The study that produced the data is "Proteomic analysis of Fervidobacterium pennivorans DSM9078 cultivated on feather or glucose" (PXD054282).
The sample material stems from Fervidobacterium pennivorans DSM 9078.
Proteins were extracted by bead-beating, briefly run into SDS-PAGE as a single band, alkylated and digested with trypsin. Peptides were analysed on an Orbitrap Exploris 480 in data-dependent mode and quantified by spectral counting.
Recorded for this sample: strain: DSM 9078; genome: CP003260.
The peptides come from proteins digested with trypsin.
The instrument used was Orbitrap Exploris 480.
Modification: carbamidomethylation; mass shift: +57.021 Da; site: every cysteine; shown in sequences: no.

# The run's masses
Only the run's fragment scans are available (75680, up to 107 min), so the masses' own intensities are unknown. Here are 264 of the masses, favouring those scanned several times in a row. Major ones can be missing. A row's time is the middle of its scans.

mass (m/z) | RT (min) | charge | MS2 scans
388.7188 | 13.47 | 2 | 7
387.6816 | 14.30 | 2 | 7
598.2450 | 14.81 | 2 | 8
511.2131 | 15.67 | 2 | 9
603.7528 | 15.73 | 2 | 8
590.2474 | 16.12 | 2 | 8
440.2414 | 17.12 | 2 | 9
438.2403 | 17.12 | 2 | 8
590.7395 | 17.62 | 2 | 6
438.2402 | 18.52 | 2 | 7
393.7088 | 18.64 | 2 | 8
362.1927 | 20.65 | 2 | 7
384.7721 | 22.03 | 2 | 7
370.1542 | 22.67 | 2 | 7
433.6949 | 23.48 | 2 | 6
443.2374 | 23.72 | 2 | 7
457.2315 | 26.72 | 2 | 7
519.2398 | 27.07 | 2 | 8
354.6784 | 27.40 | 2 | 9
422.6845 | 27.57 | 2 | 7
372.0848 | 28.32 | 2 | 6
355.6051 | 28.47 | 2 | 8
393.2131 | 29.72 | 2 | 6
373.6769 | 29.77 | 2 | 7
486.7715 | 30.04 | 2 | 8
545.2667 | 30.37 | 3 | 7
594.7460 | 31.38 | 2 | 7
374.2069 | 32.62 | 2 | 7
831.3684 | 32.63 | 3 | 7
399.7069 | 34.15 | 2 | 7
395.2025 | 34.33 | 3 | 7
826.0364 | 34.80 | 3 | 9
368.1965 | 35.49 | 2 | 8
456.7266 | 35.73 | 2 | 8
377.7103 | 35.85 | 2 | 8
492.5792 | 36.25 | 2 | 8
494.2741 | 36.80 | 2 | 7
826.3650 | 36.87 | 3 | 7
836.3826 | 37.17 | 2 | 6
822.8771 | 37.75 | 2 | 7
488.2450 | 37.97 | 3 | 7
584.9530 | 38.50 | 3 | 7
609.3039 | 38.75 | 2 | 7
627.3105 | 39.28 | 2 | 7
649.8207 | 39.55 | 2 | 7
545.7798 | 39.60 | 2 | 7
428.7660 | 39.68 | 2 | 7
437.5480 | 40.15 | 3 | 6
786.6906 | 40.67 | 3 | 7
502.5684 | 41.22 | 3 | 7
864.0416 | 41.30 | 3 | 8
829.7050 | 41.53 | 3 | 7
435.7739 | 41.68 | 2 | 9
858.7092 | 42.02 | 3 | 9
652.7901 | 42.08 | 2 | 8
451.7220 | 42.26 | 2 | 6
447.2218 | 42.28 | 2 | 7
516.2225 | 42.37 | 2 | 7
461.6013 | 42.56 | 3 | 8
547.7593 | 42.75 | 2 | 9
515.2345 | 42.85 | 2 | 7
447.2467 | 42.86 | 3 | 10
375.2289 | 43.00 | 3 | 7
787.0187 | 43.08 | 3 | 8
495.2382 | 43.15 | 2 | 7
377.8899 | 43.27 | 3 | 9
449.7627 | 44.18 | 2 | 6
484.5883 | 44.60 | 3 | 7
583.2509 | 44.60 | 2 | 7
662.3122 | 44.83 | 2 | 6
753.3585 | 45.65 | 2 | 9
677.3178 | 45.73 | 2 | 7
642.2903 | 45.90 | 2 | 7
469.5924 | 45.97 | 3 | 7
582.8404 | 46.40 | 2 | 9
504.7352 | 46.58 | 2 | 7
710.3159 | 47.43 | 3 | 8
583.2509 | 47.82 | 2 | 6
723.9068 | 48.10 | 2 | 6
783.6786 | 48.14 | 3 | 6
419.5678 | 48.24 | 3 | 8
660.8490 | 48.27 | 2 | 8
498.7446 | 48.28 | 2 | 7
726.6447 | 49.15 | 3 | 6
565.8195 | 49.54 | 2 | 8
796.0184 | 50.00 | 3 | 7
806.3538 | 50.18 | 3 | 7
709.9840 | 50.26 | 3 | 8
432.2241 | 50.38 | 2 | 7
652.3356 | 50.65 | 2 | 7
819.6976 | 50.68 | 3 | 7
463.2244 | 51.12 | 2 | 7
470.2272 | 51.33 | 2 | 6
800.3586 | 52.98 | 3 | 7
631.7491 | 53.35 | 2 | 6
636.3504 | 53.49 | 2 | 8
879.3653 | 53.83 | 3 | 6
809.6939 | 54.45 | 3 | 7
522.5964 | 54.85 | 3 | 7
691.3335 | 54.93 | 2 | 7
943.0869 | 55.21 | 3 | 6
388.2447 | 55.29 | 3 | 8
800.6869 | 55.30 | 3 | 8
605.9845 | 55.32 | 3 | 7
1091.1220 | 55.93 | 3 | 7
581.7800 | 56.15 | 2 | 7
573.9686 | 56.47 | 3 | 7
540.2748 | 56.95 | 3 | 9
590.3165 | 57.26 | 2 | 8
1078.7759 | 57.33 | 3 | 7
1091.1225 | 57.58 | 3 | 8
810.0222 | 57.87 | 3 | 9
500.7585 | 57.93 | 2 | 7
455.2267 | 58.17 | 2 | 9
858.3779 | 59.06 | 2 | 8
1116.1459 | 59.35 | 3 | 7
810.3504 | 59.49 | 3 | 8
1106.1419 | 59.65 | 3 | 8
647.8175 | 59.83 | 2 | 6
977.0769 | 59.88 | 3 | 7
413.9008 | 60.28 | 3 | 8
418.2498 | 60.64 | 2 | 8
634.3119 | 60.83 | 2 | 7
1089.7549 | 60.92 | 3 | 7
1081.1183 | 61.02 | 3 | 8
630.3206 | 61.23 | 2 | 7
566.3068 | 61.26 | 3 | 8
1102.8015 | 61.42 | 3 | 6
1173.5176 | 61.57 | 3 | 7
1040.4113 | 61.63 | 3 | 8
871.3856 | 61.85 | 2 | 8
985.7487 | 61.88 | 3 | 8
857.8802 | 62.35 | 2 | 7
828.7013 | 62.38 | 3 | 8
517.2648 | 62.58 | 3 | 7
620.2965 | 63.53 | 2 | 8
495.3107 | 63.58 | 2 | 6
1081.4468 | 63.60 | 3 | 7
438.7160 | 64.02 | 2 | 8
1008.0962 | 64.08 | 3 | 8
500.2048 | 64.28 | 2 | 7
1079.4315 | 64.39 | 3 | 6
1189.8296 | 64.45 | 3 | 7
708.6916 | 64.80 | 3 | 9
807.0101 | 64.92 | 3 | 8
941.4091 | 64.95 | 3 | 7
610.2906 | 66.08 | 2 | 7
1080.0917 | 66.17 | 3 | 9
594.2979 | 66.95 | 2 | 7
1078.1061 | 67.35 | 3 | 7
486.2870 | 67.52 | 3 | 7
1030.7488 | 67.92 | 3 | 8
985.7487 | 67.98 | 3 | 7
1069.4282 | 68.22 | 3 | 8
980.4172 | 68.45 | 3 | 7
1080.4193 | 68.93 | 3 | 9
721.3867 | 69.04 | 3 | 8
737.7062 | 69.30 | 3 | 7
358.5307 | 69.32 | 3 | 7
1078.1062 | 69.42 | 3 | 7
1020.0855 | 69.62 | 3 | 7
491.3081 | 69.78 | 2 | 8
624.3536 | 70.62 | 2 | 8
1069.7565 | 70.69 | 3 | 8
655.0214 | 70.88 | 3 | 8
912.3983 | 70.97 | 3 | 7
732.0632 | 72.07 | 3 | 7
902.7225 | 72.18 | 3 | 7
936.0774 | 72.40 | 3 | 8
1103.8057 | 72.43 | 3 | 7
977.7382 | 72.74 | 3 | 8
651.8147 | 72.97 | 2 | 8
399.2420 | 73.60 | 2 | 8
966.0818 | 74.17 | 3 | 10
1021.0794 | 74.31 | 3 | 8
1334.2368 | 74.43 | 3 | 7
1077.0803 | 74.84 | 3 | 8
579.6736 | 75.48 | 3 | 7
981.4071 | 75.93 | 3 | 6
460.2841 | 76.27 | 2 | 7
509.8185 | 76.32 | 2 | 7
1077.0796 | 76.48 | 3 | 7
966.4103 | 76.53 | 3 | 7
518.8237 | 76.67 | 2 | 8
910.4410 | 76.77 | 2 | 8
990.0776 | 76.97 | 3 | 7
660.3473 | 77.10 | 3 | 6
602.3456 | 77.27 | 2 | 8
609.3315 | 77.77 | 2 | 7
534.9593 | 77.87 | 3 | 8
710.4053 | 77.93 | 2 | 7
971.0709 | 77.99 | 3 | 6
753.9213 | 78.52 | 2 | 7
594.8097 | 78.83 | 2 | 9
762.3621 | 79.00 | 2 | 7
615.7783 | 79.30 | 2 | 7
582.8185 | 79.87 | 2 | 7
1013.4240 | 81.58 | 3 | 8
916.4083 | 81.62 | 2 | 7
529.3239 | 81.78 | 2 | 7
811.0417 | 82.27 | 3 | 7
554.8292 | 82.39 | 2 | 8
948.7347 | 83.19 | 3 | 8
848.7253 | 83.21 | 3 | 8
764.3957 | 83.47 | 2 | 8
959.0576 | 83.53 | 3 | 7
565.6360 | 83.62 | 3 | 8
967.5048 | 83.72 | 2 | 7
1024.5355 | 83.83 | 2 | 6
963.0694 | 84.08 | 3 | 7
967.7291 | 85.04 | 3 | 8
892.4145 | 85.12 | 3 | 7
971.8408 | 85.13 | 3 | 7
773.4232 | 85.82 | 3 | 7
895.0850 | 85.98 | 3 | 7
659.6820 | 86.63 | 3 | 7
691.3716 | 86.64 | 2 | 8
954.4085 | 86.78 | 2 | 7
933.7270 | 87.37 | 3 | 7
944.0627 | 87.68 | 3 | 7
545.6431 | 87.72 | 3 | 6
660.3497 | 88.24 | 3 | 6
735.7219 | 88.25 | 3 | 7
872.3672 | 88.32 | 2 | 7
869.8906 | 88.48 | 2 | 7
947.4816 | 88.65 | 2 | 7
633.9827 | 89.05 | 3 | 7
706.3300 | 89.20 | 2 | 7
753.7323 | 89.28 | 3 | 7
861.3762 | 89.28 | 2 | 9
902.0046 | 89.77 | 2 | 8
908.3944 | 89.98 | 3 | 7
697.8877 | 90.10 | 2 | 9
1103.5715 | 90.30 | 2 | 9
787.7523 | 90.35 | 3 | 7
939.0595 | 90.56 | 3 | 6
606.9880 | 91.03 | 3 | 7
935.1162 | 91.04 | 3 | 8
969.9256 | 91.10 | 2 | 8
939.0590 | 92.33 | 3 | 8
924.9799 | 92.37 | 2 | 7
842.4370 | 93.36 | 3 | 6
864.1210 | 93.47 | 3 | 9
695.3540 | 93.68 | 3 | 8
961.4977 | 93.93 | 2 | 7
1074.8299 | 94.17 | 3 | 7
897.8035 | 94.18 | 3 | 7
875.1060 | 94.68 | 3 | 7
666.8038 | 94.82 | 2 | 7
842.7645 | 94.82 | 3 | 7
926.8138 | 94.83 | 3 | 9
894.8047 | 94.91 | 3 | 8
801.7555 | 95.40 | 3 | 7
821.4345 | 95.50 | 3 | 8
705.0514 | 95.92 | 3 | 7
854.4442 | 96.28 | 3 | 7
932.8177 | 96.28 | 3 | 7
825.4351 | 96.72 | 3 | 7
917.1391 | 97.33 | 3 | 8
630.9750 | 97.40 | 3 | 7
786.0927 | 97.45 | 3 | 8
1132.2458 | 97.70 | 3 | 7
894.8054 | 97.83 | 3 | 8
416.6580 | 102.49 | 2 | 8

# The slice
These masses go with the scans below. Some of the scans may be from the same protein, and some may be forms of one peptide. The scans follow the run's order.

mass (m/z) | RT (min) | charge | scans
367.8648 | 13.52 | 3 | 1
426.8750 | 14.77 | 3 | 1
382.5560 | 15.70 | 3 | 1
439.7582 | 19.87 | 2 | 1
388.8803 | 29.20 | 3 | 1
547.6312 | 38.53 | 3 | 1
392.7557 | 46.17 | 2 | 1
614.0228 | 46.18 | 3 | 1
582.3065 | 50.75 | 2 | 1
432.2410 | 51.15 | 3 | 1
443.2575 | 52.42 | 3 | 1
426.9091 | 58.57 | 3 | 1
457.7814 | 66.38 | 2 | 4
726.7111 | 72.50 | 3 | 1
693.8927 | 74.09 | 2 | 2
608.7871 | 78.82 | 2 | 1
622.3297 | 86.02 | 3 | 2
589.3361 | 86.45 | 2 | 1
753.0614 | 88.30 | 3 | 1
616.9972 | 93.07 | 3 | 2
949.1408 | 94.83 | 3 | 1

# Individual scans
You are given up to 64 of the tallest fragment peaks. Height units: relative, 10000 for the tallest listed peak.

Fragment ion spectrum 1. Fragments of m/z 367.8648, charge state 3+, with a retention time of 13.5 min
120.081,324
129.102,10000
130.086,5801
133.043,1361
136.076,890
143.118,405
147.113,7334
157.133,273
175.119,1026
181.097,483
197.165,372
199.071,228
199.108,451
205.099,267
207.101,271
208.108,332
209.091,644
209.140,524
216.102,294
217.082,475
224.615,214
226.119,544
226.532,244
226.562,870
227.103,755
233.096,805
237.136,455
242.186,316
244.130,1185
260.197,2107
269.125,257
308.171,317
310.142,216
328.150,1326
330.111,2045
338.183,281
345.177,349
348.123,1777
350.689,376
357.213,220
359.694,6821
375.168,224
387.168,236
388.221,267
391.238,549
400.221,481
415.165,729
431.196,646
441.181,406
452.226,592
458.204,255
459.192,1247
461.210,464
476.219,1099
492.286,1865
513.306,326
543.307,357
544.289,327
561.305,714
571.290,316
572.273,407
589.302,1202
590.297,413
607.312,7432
Candidate peptides: none found

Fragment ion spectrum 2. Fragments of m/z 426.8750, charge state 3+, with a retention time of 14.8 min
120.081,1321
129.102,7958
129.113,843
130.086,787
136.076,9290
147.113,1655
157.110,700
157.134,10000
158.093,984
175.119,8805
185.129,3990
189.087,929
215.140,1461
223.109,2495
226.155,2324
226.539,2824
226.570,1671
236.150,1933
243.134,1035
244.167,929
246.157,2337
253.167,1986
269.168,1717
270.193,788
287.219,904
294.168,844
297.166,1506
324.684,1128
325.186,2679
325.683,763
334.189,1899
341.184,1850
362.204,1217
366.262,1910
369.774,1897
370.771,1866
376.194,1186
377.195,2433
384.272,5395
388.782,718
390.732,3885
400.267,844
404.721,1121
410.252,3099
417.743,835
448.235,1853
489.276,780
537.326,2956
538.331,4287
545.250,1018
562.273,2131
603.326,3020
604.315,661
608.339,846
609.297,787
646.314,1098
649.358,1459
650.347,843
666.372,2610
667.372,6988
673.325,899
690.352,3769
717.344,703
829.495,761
Candidate peptides:
1) SEKTEAANAMAR [high, 99%]
From: Amino acid/amide ABC transporter substrate-binding protein, HAAT family (Ferpe_1497, H9UDH3)
Peaks accounted for: {"y1": 175.119, "y3": 377.195, "y2": 246.157, "y5": 562.273, "y4": 448.235, "b6": 646.314, "y5-NH3": 545.250, "y1-NH3": 158.093, "a2": 189.087, "immonium R": 129.113, "b7": 717.344, "y1-H2O": 157.110}

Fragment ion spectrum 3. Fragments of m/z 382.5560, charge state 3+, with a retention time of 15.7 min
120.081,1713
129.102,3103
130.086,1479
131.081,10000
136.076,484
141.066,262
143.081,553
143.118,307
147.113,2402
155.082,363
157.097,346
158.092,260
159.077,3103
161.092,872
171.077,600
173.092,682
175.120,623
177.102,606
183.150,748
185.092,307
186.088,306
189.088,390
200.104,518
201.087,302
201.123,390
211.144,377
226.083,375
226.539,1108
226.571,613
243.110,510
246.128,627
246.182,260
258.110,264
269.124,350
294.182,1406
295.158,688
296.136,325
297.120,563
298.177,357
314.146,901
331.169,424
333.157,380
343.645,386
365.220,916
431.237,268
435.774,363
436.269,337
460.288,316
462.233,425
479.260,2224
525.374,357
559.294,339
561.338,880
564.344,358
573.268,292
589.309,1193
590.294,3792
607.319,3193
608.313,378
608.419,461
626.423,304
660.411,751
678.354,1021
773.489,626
Candidate peptides:
1) STSPLVTQGKK [high, 99%]
From: Amino acid/amide ABC transporter substrate-binding protein, HAAT family (Ferpe_1497, H9UDH3)
Peaks accounted for: {"y1-H2O": 129.102, "y1": 147.113, "y1-NH3": 130.086, "y5": 561.338, "a2": 161.092, "y6": 660.411, "y7": 773.489, "b2-H2O": 171.077, "b2": 189.088, "y8++": 435.774, "y4": 460.288, "b3-H2O": 258.110}

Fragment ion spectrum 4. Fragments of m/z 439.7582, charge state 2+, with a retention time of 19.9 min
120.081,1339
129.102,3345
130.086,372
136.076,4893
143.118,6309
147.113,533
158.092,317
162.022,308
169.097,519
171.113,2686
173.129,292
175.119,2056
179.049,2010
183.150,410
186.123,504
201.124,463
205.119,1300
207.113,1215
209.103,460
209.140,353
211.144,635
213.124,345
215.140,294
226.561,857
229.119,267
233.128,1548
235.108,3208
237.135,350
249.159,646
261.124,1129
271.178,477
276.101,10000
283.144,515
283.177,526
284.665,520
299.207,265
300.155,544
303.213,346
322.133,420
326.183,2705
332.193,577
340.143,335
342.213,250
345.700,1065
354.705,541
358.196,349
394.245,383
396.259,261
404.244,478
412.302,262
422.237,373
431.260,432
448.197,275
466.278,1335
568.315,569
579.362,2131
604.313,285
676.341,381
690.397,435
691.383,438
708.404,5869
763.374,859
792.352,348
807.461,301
Candidate peptides:
1) AVELYKR [high, 99%]
From: Acetyltransferase (Ferpe_1603, H9UDR9)
Peaks accounted for: {"a2": 143.118, "y5": 708.404, "immonium Y": 136.076, "b2": 171.113, "y4": 579.362, "y1": 175.119, "y3": 466.278, "y5-H2O++": 345.700, "b3": 300.155, "y5++": 354.705, "y6++": 404.244, "int(VE-CO)": 201.124, "y5-NH3": 691.383, "y5-H2O": 690.397, "y2": 303.213, "y1-NH3": 158.092, "int(VE)": 229.119}

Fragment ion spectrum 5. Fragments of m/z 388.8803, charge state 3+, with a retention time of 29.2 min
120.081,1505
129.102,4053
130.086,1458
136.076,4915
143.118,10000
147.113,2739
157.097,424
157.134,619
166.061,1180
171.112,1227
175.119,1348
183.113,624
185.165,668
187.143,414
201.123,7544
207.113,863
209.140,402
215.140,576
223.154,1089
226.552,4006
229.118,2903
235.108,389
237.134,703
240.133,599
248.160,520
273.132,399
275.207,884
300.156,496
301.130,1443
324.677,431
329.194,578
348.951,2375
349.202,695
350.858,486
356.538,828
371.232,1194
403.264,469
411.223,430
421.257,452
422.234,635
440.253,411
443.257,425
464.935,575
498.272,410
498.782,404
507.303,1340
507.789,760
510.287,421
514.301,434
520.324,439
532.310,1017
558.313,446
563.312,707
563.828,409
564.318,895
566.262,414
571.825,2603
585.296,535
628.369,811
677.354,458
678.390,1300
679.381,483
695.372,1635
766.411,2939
Candidate peptides:
1) GIDLAYEQKK [high, 99%]
From: Amino acid/amide ABC transporter substrate-binding protein, HAAT family (Ferpe_1497, H9UDH3)
Peaks accounted for: {"a2": 143.118, "immonium Y": 136.076, "y1-H2O": 129.102, "y6": 766.411, "y1": 147.113, "y5": 695.372, "y1-NH3": 130.086, "b2": 171.112, "y4": 532.310, "y2": 275.207, "int(DLA)": 300.156, "y3": 403.264, "y5-H2O": 677.354, "y4-H2O": 514.301, "y7++": 440.253}

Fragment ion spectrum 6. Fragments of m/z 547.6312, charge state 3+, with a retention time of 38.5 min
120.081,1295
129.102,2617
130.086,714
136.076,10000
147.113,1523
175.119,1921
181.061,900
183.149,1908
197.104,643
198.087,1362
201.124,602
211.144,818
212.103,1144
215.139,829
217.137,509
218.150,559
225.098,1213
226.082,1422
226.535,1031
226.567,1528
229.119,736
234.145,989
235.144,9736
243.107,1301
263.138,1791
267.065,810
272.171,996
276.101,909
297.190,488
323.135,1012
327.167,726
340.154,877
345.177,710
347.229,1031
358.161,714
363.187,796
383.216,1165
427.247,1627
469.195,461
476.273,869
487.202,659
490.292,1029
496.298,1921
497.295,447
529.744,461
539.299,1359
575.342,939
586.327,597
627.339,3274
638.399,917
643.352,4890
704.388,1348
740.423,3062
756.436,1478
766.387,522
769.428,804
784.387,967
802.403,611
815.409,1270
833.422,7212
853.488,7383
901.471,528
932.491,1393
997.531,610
Candidate peptides:
1) ELSKENTVIMIAHR [high, 99%]
From: ABC-type multidrug transport system, ATPase and permease component (Ferpe_1153, H9UCL0)
Peaks accounted for: {"y5": 627.339, "y6": 740.423, "y1": 175.119, "y4": 496.298, "y13++": 756.436, "y3": 383.216, "b7-H2O": 784.387, "a2": 215.139, "b7": 802.403, "b9-NH3": 997.531, "b8": 901.471}

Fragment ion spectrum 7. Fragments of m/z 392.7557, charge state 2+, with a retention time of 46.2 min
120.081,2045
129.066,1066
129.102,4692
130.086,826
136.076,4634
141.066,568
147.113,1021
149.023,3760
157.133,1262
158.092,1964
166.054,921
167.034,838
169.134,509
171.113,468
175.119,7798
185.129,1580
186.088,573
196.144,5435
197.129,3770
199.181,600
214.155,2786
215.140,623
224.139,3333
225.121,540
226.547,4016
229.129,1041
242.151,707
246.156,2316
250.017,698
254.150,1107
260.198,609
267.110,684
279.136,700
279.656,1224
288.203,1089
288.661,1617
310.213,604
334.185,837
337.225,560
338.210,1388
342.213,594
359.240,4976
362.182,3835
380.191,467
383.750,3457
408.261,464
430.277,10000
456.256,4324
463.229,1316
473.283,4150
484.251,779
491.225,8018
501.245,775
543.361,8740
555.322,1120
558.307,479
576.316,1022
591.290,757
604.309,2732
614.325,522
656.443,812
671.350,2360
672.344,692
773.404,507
Candidate peptides:
1) QLIALAR [high, 99%]
From: ABC-type multidrug transport system, ATPase and permease component (Ferpe_1153, H9UCL0)
Peaks accounted for: {"y4": 430.277, "y5": 543.361, "y1": 175.119, "y3": 359.240, "prec-H2O++": 383.750, "b2-H2O": 224.139, "a2": 214.155, "y2": 246.156, "y1-NH3": 158.092, "b3-NH3": 338.210, "y2-NH3": 229.129, "y6": 656.443, "b2": 242.151, "y3-NH3": 342.213, "b3-H2O": 337.225, "b2-NH3": 225.121, "b4-H2O": 408.261}

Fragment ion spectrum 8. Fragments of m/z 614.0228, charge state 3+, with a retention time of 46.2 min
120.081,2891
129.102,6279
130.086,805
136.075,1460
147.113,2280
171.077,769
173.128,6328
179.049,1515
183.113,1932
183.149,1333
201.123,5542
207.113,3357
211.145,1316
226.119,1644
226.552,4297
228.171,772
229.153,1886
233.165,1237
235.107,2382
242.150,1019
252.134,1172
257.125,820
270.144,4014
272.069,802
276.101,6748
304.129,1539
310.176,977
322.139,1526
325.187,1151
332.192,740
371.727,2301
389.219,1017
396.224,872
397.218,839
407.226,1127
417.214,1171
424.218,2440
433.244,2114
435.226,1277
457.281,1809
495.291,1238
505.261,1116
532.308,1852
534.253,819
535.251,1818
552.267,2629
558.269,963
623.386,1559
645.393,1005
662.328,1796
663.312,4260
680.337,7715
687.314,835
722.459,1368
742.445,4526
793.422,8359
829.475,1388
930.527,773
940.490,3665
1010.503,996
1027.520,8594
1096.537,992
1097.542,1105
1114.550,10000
Candidate peptides:
1) KVPQVAVTSTSPLVTQGK [fairly high, 90%]
From: Amino acid/amide ABC transporter substrate-binding protein, HAAT family (Ferpe_1497, H9UDH3)
Peaks accounted for: {"y1-H2O": 129.102, "y7": 742.445, "y7++": 371.727, "y1": 147.113, "y4": 433.244, "y5": 532.308, "b6": 623.386, "y8": 829.475, "b7": 722.459, "b2-NH3": 211.145, "y6": 645.393, "y1-NH3": 130.086, "y9": 930.527, "b2": 228.171, "y3": 332.192}
Likely co-fragmented peptide: ISSFIQQNYK [z=2] - b2 201.123, y2 310.176, y3 424.218, b4 435.226, y5 680.337, y6 793.422, y7 940.490, y8 1027.520, y9 1114.550

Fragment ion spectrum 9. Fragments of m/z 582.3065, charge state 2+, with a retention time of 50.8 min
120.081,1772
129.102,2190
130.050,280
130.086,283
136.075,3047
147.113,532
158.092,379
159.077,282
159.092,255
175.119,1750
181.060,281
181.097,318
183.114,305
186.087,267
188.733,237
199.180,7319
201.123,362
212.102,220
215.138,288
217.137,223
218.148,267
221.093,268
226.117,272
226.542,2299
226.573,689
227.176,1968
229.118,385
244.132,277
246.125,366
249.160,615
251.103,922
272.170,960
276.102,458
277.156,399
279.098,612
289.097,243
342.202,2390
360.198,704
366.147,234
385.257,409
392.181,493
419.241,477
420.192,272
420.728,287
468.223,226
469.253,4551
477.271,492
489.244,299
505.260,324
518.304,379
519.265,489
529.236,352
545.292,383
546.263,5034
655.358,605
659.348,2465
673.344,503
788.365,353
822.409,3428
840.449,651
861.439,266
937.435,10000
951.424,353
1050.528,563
Candidate peptides:
1) LIDYIGENAR [high, 99%]
From: Histidine--tRNA ligase (hisS, H9UEH2)
Peaks accounted for: {"y8": 937.435, "a2": 199.180, "y5": 546.263, "y7": 822.409, "immonium Y": 136.075, "y6": 659.348, "b3": 342.202, "b2": 227.176, "y1": 175.119, "int(DY-CO)": 251.103, "y3": 360.198, "int(YI-CO)": 249.160, "int(DY)": 279.098, "y9": 1050.528, "int(IDY)": 392.181, "a4": 477.271, "int(YI)": 277.156, "int(ID)": 229.118, "y1-NH3": 158.092, "int(ID-CO)": 201.123, "y5-NH3": 529.236, "b4": 505.260, "y4": 489.244, "int(NA)": 186.087}

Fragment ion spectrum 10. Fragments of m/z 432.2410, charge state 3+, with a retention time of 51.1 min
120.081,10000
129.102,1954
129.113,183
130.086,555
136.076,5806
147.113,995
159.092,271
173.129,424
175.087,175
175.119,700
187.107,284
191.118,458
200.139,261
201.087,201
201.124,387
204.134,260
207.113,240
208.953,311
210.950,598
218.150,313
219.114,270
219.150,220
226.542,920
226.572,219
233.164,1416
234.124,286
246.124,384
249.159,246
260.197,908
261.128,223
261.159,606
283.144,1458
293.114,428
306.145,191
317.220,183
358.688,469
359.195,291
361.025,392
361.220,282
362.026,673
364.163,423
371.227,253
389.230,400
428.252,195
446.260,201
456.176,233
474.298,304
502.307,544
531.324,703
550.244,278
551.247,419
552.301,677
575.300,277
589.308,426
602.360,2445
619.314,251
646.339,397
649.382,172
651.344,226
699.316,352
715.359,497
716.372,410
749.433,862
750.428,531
Candidate peptides:
1) KLM(+15.99)LFAEEVAK [high, 99%]
From: Acetyltransferase (Ferpe_1603, H9UDR9)
Peaks accounted for: {"immonium F": 120.081, "y1-H2O": 129.102, "y1": 147.113, "y1-NH3": 130.086, "b4": 502.307, "y6": 646.339, "y2-NH3": 201.124, "y2": 218.150, "a3": 361.220, "y5": 575.300, "y2-H2O": 200.139, "y4": 446.260, "y4-H2O": 428.252, "y3": 317.220, "b5": 649.382}

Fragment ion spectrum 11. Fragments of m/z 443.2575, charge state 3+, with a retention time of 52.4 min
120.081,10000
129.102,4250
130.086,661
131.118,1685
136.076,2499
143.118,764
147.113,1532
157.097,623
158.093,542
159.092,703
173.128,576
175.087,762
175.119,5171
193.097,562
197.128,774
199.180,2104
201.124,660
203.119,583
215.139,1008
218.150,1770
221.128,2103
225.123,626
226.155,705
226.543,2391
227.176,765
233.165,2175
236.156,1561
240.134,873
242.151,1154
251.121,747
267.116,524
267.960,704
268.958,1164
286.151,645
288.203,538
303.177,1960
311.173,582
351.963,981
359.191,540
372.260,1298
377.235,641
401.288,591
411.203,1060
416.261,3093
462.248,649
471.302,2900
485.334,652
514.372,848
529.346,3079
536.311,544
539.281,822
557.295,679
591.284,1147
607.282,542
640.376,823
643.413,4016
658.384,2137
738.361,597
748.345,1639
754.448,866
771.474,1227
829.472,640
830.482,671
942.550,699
Candidate peptides:
1) EKVEALEIIQR [high, 98%]
From: ABC-type multidrug transport system, ATPase and permease component (Ferpe_1153, H9UCL0)
Peaks accounted for: {"y1": 175.119, "y3": 416.261, "y4": 529.346, "y5": 658.384, "y2": 303.177, "y6": 771.474, "b2-H2O": 240.134, "y6-NH3": 754.448, "y5-H2O": 640.376, "b5-H2O": 539.281, "b5": 557.295, "y2-NH3": 286.151, "y6-H2O++": 377.235, "y1-NH3": 158.093}

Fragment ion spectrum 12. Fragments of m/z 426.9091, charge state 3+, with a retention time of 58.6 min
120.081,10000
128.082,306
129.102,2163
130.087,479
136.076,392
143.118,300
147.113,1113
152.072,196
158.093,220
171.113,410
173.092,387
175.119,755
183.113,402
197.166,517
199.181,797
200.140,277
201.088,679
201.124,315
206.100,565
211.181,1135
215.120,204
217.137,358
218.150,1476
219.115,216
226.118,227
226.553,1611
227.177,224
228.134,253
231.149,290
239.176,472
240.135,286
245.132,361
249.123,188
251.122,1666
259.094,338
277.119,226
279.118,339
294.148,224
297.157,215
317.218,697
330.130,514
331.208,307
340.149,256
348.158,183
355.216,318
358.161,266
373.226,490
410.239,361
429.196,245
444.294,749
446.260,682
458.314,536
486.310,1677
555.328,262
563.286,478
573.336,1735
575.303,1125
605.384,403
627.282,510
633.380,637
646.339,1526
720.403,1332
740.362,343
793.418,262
Relative to scan 10, this peptide measures about 16.00 Da lighter. Recurring here: that scan's y1, y2, y3, y4, y5 and y6. Moved by the same mass: scan 10's b4 to 486.310, b5 to 633.380.
Candidate peptides:
1) KLMLFAEEVAK [high, 99%]
From: Acetyltransferase (Ferpe_1603, H9UDR9)
Peaks accounted for: {"immonium F": 120.081, "y1-H2O": 129.102, "b4": 486.310, "y6": 646.339, "y2": 218.150, "y5": 575.303, "y1": 147.113, "y3": 317.218, "y4": 446.260, "int(AE)": 201.088, "b5": 633.380, "a4": 458.314, "int(AEE)": 330.130, "b3": 373.226, "y1-NH3": 130.087, "int(VA)": 171.113, "a5": 605.384, "int(AE-CO)": 173.092, "int(LM)": 245.132, "int(LM-CO)": 217.137, "int(EE)": 259.094, "b3-H2O": 355.216, "y2-NH3": 201.124, "int(VA-CO)": 143.118, "y2-H2O": 200.140, "int(EEV)": 358.161, "int(EEV-H2O)": 340.149, "int(AEEV)": 429.196, "int(FA)": 219.115, "y4-NH3++": 215.120, "int(FAE)": 348.158}

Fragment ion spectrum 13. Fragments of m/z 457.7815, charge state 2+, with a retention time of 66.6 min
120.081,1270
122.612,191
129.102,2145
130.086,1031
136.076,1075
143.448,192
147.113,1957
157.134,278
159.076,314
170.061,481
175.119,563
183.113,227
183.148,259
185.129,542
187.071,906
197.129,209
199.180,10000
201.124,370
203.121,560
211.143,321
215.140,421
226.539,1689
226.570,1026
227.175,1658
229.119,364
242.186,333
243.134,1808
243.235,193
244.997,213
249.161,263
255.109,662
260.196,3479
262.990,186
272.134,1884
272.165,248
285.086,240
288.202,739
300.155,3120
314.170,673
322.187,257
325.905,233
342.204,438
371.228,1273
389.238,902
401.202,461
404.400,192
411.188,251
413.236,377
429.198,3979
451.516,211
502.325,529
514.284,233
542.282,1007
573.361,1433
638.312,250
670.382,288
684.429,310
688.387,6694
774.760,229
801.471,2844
Candidate peptides:
1) LLDALEIK [high, 99%]
From: Histidine--tRNA ligase (hisS, H9UEH2)
Peaks accounted for: {"a2": 199.180, "y6": 688.387, "int(DALE)": 429.198, "y2": 260.196, "int(LDA)": 300.155, "y7": 801.471, "y1-H2O": 129.102, "y1": 147.113, "int(LE)": 243.134, "b2": 227.175, "y5": 573.361, "y3-H2O": 371.228, "y1-NH3": 130.086, "int(DA)": 187.071, "y3": 389.238, "int(ALE)": 314.170, "int(AL)": 185.129, "y4": 502.325, "b3": 342.204, "int(LE-CO)": 215.140, "b4": 413.236, "int(LD-CO)": 201.124, "int(LD)": 229.119, "y2-H2O": 242.186, "int(DA-CO)": 159.076, "y6-H2O": 670.382, "int(AL-CO)": 157.134}

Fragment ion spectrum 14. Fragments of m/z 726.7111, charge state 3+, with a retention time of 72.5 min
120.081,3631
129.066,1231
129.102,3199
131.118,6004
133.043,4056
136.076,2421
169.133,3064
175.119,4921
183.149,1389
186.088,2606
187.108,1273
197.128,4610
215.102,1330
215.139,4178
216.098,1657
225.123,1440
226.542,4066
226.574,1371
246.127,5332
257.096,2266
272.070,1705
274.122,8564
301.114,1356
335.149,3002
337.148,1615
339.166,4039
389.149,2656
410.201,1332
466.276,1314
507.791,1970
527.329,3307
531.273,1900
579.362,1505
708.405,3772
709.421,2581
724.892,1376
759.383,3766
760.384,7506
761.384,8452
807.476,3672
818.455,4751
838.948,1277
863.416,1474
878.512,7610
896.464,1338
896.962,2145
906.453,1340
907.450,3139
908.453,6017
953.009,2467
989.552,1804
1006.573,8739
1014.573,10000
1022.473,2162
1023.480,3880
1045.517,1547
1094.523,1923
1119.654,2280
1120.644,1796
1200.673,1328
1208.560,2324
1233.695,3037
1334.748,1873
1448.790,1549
Relative to scan 4, this peptide measures about 1299.61 Da heavier. Recurring here: scan 4's y1, y3, y4 and y5.
Candidate peptides:
1) ICLDVENTNIQAVELYKR [high, 99%]
From: Acetyltransferase (Ferpe_1603, H9UDR9)
Peaks accounted for: {"y8": 1006.573, "b2": 274.122, "y7": 878.512, "a2": 246.127, "y1": 175.119, "immonium C(cam)": 133.043, "y5": 708.405, "y6": 807.476, "y10": 1233.695, "int(CLD)": 389.149, "y16++": 953.009, "immonium Y": 136.076, "y9": 1119.654, "y15++ iso1": 896.962, "y11": 1334.748, "y8-NH3": 989.552, "y12": 1448.790, "y4": 579.362, "y12++": 724.892, "y15++": 896.464, "y3": 466.276, "y14++": 838.948}

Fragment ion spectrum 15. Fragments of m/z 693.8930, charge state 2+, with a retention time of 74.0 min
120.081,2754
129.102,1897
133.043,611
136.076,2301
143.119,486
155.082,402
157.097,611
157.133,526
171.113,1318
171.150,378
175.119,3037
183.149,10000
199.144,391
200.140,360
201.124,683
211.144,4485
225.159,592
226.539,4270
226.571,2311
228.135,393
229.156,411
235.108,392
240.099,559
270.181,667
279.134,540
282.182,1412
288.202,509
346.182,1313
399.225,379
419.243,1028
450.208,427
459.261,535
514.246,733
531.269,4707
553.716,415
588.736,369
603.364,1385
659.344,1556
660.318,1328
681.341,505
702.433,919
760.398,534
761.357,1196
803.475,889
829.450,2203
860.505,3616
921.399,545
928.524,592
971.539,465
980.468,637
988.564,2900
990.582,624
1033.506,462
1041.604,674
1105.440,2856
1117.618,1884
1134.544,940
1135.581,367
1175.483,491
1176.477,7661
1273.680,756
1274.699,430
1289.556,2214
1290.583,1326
Candidate peptides:
1) IGVEQGTVAIMLR [high, 99%]
From: Transcriptional regulator (Ferpe_0391, H9UAI8)
Peaks accounted for: {"y8": 860.505, "y1": 175.119, "y9": 988.564, "y10": 1117.618, "y5": 603.364, "b2": 171.113, "y3": 419.243, "y6": 702.433, "y7": 803.475, "y12": 1273.680, "b3": 270.181, "y2": 288.202, "a2": 143.119, "y9-NH3": 971.539, "b4": 399.225}
Likely co-fragmented peptide: VVM(+15.99)LVGIPGTSAAR [z=2] - b2 199.144, b3 346.182, b4 459.261, y7 659.344, y9 829.450, y10 928.524, y11 1041.604

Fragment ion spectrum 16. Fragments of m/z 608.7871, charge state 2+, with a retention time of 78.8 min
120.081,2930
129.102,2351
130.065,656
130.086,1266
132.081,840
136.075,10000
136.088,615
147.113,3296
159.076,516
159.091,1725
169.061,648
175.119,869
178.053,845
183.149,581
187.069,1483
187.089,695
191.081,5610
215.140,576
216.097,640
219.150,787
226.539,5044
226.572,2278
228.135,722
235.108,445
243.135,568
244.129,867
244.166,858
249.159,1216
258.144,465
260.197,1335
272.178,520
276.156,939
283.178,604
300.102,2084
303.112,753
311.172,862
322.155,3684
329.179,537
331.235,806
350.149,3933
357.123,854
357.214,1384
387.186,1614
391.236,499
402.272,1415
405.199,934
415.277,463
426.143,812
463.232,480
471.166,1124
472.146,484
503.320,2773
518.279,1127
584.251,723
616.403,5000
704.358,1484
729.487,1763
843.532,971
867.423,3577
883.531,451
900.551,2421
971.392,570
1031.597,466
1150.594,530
Candidate peptides:
1) YWYWIEEK [high, 99%]
From: Histidine--tRNA ligase (hisS, H9UEH2)
Peaks accounted for: {"immonium Y": 136.075, "b2": 350.149, "a2": 322.155, "y6": 867.423, "y1": 147.113, "y1-H2O": 129.102, "immonium W": 159.091, "y3-H2O": 387.186, "y5": 704.358, "y1-NH3": 130.086, "y4": 518.279, "y2": 276.156, "y3": 405.199, "int(YWI)": 463.232, "y2-H2O": 258.144}
Likely co-fragmented peptide: EGMGNIITAALK [z=2] - y2 260.197, y3 331.235, y4 402.272, y5 503.320, y6 616.403, y7 729.487, y8 843.532, y9 900.551

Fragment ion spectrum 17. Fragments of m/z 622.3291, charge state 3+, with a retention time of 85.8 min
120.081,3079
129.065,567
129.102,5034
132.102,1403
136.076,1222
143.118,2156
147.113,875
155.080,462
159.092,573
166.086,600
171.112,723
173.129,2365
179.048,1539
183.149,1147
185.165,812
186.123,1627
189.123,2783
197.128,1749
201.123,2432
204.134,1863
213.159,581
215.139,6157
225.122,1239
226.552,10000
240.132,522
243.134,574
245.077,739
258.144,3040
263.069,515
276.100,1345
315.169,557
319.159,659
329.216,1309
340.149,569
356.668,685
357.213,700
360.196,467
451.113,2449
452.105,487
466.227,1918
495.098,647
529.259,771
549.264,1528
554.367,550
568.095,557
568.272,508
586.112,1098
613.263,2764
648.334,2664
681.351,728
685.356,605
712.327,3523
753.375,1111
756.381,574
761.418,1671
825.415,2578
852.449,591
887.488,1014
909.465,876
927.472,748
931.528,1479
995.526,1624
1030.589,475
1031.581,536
Candidate peptides:
1) EIDEGKVVGIIVM(+15.99)FDGK [high, 99%]
From: Acetyltransferase (Ferpe_1603, H9UDR9)
Peaks accounted for: {"a2": 215.139, "y1-H2O": 129.102, "y6": 712.327, "immonium F": 120.081, "y5": 613.263, "y6-CH4SO": 648.334, "y7": 825.415, "y4": 466.227, "y2": 204.134, "y7-CH4SO": 761.418, "y2-H2O": 186.123, "y9": 995.526, "y5-CH4SO": 549.264, "b2-H2O": 225.122, "b7-H2O": 753.375, "b9-H2O": 909.465, "y1": 147.113, "b9": 927.472, "y6++": 356.668, "y3": 319.159, "b8-H2O": 852.449, "b2": 243.134, "b3-H2O": 340.149, "y10-CH4SO": 1030.589, "int(IVM(+15.99))": 360.196}

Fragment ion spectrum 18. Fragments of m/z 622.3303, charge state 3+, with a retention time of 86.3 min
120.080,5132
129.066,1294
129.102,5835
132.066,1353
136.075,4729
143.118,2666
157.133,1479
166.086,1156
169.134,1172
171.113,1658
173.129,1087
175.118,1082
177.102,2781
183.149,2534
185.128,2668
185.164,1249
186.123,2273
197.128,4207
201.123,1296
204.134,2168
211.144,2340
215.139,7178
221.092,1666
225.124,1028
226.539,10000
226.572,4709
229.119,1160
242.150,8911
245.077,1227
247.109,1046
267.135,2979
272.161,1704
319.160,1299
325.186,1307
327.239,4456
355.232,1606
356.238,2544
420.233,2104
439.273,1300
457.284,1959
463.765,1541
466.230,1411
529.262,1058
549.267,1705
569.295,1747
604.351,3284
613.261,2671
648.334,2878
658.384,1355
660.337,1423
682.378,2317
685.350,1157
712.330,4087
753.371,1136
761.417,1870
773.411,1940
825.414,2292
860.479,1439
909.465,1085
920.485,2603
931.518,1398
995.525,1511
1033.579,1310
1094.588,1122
Same precursor as scan 17. The peaks in common include that scan's y2, y3, y4, y5, y6, y7 and y9.
Candidate peptides:
1) EIDEGKVVGIIVM(+15.99)FDGK [high, 99%]
From: Acetyltransferase (Ferpe_1603, H9UDR9)
Peaks accounted for: {"a2": 215.139, "y1-H2O": 129.102, "immonium F": 120.080, "int(KVV)": 327.239, "y6": 712.330, "y6-CH4SO": 648.334, "y5": 613.261, "y8-H2O": 920.485, "y7": 825.414, "y2-H2O": 186.123, "y2": 204.134, "y7-CH4SO": 761.417, "y5-CH4SO": 549.267, "y9": 995.525, "y4": 466.230, "y9-CH4SO": 931.518, "y3": 319.160, "b7-H2O": 753.371, "y10": 1094.588, "b9-H2O": 909.465, "b2-H2O": 225.124}

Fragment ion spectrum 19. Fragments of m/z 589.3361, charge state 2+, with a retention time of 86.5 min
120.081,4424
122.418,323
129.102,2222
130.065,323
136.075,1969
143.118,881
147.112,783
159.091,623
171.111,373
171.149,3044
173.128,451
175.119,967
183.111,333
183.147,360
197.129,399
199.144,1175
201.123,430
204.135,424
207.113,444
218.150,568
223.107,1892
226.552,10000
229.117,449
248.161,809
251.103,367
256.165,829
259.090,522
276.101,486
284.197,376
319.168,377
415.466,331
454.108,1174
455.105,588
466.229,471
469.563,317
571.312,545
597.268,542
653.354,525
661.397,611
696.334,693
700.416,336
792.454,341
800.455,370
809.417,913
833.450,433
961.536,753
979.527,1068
Against scan 17, this peptide measures about 687.31 Da lighter. Shared peaks include that scan's y1, y2 and y4.
Candidate peptides:
1) VVGIIVMFDGK [high, 99%]
From: Acetyltransferase (Ferpe_1603, H9UDR9)
Peaks accounted for: {"immonium F": 120.081, "a2": 171.149, "y1-H2O": 129.102, "b2": 199.144, "y9": 979.527, "y7": 809.417, "b3": 256.165, "y1": 147.112, "y6": 696.334, "y5": 597.268, "y4": 466.229, "y2": 204.135, "int(GII)": 284.197}

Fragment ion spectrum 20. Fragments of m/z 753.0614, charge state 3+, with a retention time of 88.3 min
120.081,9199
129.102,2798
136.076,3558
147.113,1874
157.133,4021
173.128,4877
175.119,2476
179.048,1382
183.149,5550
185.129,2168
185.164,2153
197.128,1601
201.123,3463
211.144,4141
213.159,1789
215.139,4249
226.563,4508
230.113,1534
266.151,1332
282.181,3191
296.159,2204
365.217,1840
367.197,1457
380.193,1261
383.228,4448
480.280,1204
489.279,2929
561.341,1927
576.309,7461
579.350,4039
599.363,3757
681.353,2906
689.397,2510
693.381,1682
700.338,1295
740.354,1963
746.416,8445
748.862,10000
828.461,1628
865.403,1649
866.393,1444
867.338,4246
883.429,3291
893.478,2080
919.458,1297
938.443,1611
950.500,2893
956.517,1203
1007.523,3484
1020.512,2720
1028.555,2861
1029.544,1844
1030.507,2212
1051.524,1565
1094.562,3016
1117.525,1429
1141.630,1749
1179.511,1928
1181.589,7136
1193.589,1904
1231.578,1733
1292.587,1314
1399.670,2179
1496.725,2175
Candidate peptides:
1) ISSETQIEDILSNIDPQKAR [medium, 80%]
2) anything else [very low, 20%]
From: DNA repair protein RadA (radA, H9UAM2), if the peptide is right
Peaks accounted for: {"a2": 173.128, "y5": 599.363, "b2": 201.123, "y9": 1028.555, "y18-NH3++": 1020.512, "y1": 175.119, "y10": 1141.630}

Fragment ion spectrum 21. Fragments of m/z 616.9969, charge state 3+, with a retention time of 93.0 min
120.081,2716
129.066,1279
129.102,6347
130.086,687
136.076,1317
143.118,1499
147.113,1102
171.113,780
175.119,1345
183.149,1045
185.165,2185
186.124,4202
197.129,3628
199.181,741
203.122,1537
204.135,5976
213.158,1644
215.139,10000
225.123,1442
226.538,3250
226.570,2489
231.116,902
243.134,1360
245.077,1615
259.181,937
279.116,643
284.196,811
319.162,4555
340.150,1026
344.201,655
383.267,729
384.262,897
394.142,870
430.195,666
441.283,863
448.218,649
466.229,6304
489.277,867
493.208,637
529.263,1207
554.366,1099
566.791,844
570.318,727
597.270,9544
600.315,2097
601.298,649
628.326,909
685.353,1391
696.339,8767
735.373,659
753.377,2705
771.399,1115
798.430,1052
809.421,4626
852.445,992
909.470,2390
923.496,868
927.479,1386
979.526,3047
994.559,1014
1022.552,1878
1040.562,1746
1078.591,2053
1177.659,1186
Against scan 17, the neutral mass is about 16.00 Da lighter. Shared peaks include that scan's b2, b9, y1, y2, y3 and y4. Moved by the same mass: that scan's y5 to 597.270, y6 to 696.339, y7 to 809.421, y9 to 979.526.
Candidate peptides:
1) EIDEGKVVGIIVMFDGK [high, 99%]
From: Acetyltransferase (Ferpe_1603, H9UDR9)
Peaks accounted for: {"a2": 215.139, "y5": 597.270, "y6": 696.339, "y1-H2O": 129.102, "y4": 466.229, "y2": 204.135, "y7": 809.421, "y3": 319.162, "y2-H2O": 186.124, "y9": 979.526, "immonium F": 120.081, "b7-H2O": 753.377, "b9-H2O": 909.470, "int(IV-CO)": 185.165, "y10": 1078.591, "b10-H2O": 1022.552, "b10": 1040.562, "int(IV)": 213.158, "int(DE)": 245.077, "int(VM-CO)": 203.122, "int(GI-CO)": 143.118, "b2-H2O": 225.123, "b9": 927.479, "b2": 243.134, "y11": 1177.659, "y1": 147.113, "b3-H2O": 340.150, "b8-H2O": 852.445, "int(VM)": 231.116, "int(GKVV)": 384.262, "int(MFD)": 394.142, "int(GII)": 284.196, "int(GI)": 171.113, "int(VGII)": 383.267, "y1-NH3": 130.086, "int(DEGK)": 430.195, "int(IVM)": 344.201, "y4-H2O": 448.218, "int(MF)": 279.116, "int(VMFD)": 493.208}

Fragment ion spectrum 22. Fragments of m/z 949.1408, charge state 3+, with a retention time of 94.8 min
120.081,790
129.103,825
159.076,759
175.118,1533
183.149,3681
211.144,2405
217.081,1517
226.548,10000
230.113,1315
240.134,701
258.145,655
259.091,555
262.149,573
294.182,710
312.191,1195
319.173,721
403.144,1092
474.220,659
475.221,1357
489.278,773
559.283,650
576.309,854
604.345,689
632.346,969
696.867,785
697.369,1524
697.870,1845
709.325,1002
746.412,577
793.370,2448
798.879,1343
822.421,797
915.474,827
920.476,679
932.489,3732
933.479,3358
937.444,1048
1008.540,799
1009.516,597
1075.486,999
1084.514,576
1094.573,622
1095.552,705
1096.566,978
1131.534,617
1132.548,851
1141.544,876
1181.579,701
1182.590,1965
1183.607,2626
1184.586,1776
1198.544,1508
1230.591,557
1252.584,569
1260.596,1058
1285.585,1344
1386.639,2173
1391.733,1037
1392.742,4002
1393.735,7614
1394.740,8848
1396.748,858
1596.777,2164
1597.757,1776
Candidate peptides:
1) DDLYIILSAFIMGVATYFFSNISSR at M+2 [very low, 35%]
2) DDLYIILSAFIMGVATYFFSN(+0.98)ISSR at M+1 [very low, 10%]
3) anything else [low, 55%]
A deamidated peptide is hard to tell from a heavier isotope of the unmodified one.
From: Probable lipid II flippase MurJ (murJ, H9UDW1), if the peptide is right
Peaks accounted for (best match): {"b8": 933.479, "y7-NH3": 793.370, "y1": 175.118, "y5": 576.309, "b8-H2O": 915.474, "immonium F": 120.081, "y5-NH3": 559.283, "y2": 262.149}

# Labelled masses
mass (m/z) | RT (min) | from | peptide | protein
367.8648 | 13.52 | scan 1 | unlabelled | -
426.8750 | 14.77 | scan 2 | SEKTEAANAMAR | Amino acid/amide ABC transporter substrate-binding protein, HAAT family (H9UDH3)
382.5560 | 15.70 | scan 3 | STSPLVTQGKK | Amino acid/amide ABC transporter substrate-binding protein, HAAT family (H9UDH3)
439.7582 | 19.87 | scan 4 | AVELYKR | Acetyltransferase (H9UDR9)
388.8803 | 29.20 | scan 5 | GIDLAYEQKK | Amino acid/amide ABC transporter substrate-binding protein, HAAT family (H9UDH3)
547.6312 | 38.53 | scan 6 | ELSKENTVIMIAHR | ABC-type multidrug transport system, ATPase and permease component (H9UCL0)
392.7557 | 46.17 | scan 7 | QLIALAR | ABC-type multidrug transport system, ATPase and permease component (H9UCL0)
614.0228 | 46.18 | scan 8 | KVPQVAVTSTSPLVTQGK | Amino acid/amide ABC transporter substrate-binding protein, HAAT family (H9UDH3)
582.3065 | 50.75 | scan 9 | LIDYIGENAR | hisS
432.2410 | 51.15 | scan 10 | KLM(+15.99)LFAEEVAK | Acetyltransferase (H9UDR9)
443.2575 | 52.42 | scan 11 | EKVEALEIIQR | ABC-type multidrug transport system, ATPase and permease component (H9UCL0)
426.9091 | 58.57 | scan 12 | KLMLFAEEVAK | Acetyltransferase (H9UDR9)
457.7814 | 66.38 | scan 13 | LLDALEIK | hisS
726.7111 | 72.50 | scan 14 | ICLDVENTNIQAVELYKR | Acetyltransferase (H9UDR9)
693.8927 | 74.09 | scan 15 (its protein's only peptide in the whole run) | IGVEQGTVAIMLR | Transcriptional regulator (H9UAI8) (rests on one peptide)
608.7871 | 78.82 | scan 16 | YWYWIEEK | hisS
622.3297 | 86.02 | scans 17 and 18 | EIDEGKVVGIIVM(+15.99)FDGK | Acetyltransferase (H9UDR9)
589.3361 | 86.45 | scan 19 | VVGIIVMFDGK | Acetyltransferase (H9UDR9)
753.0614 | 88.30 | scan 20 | ISSETQIEDILSNIDPQKAR (uncertain) | radA, if the peptide is right
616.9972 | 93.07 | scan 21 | EIDEGKVVGIIVMFDGK | Acetyltransferase (H9UDR9)
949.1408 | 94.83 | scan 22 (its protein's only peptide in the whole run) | DDLYIILSAFIMGVATYFFSNISSR at M+2 (only a guess) | murJ, if the peptide is right (rests on one peptide)

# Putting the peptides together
- Scans 2, 3, 5 and 8: 4 peptides of Amino acid/amide ABC transporter substrate-binding protein, HAAT family (Ferpe_1497, H9UDH3). These scans cover residues 42-51, 67-78 and 108-126 of its 370 residues.
- Scans 4, 10, 12, 14, 17, 18, 19 and 21: 5 peptides of Acetyltransferase (Ferpe_1603, H9UDR9). These scans cover residues 59-75, 136-146 and 153-170 of its 199 residues.
- Scans 6, 7 and 11: 3 peptides of ABC-type multidrug transport system, ATPase and permease component (Ferpe_1153, H9UCL0). These scans cover residues 465-475, 497-503 and 535-548 of its 596 residues.
- Scans 9, 13 and 16: 3 peptides of Histidine--tRNA ligase (hisS, H9UEH2). These scans cover residues 18-25, 220-229 and 238-245 of its 421 residues.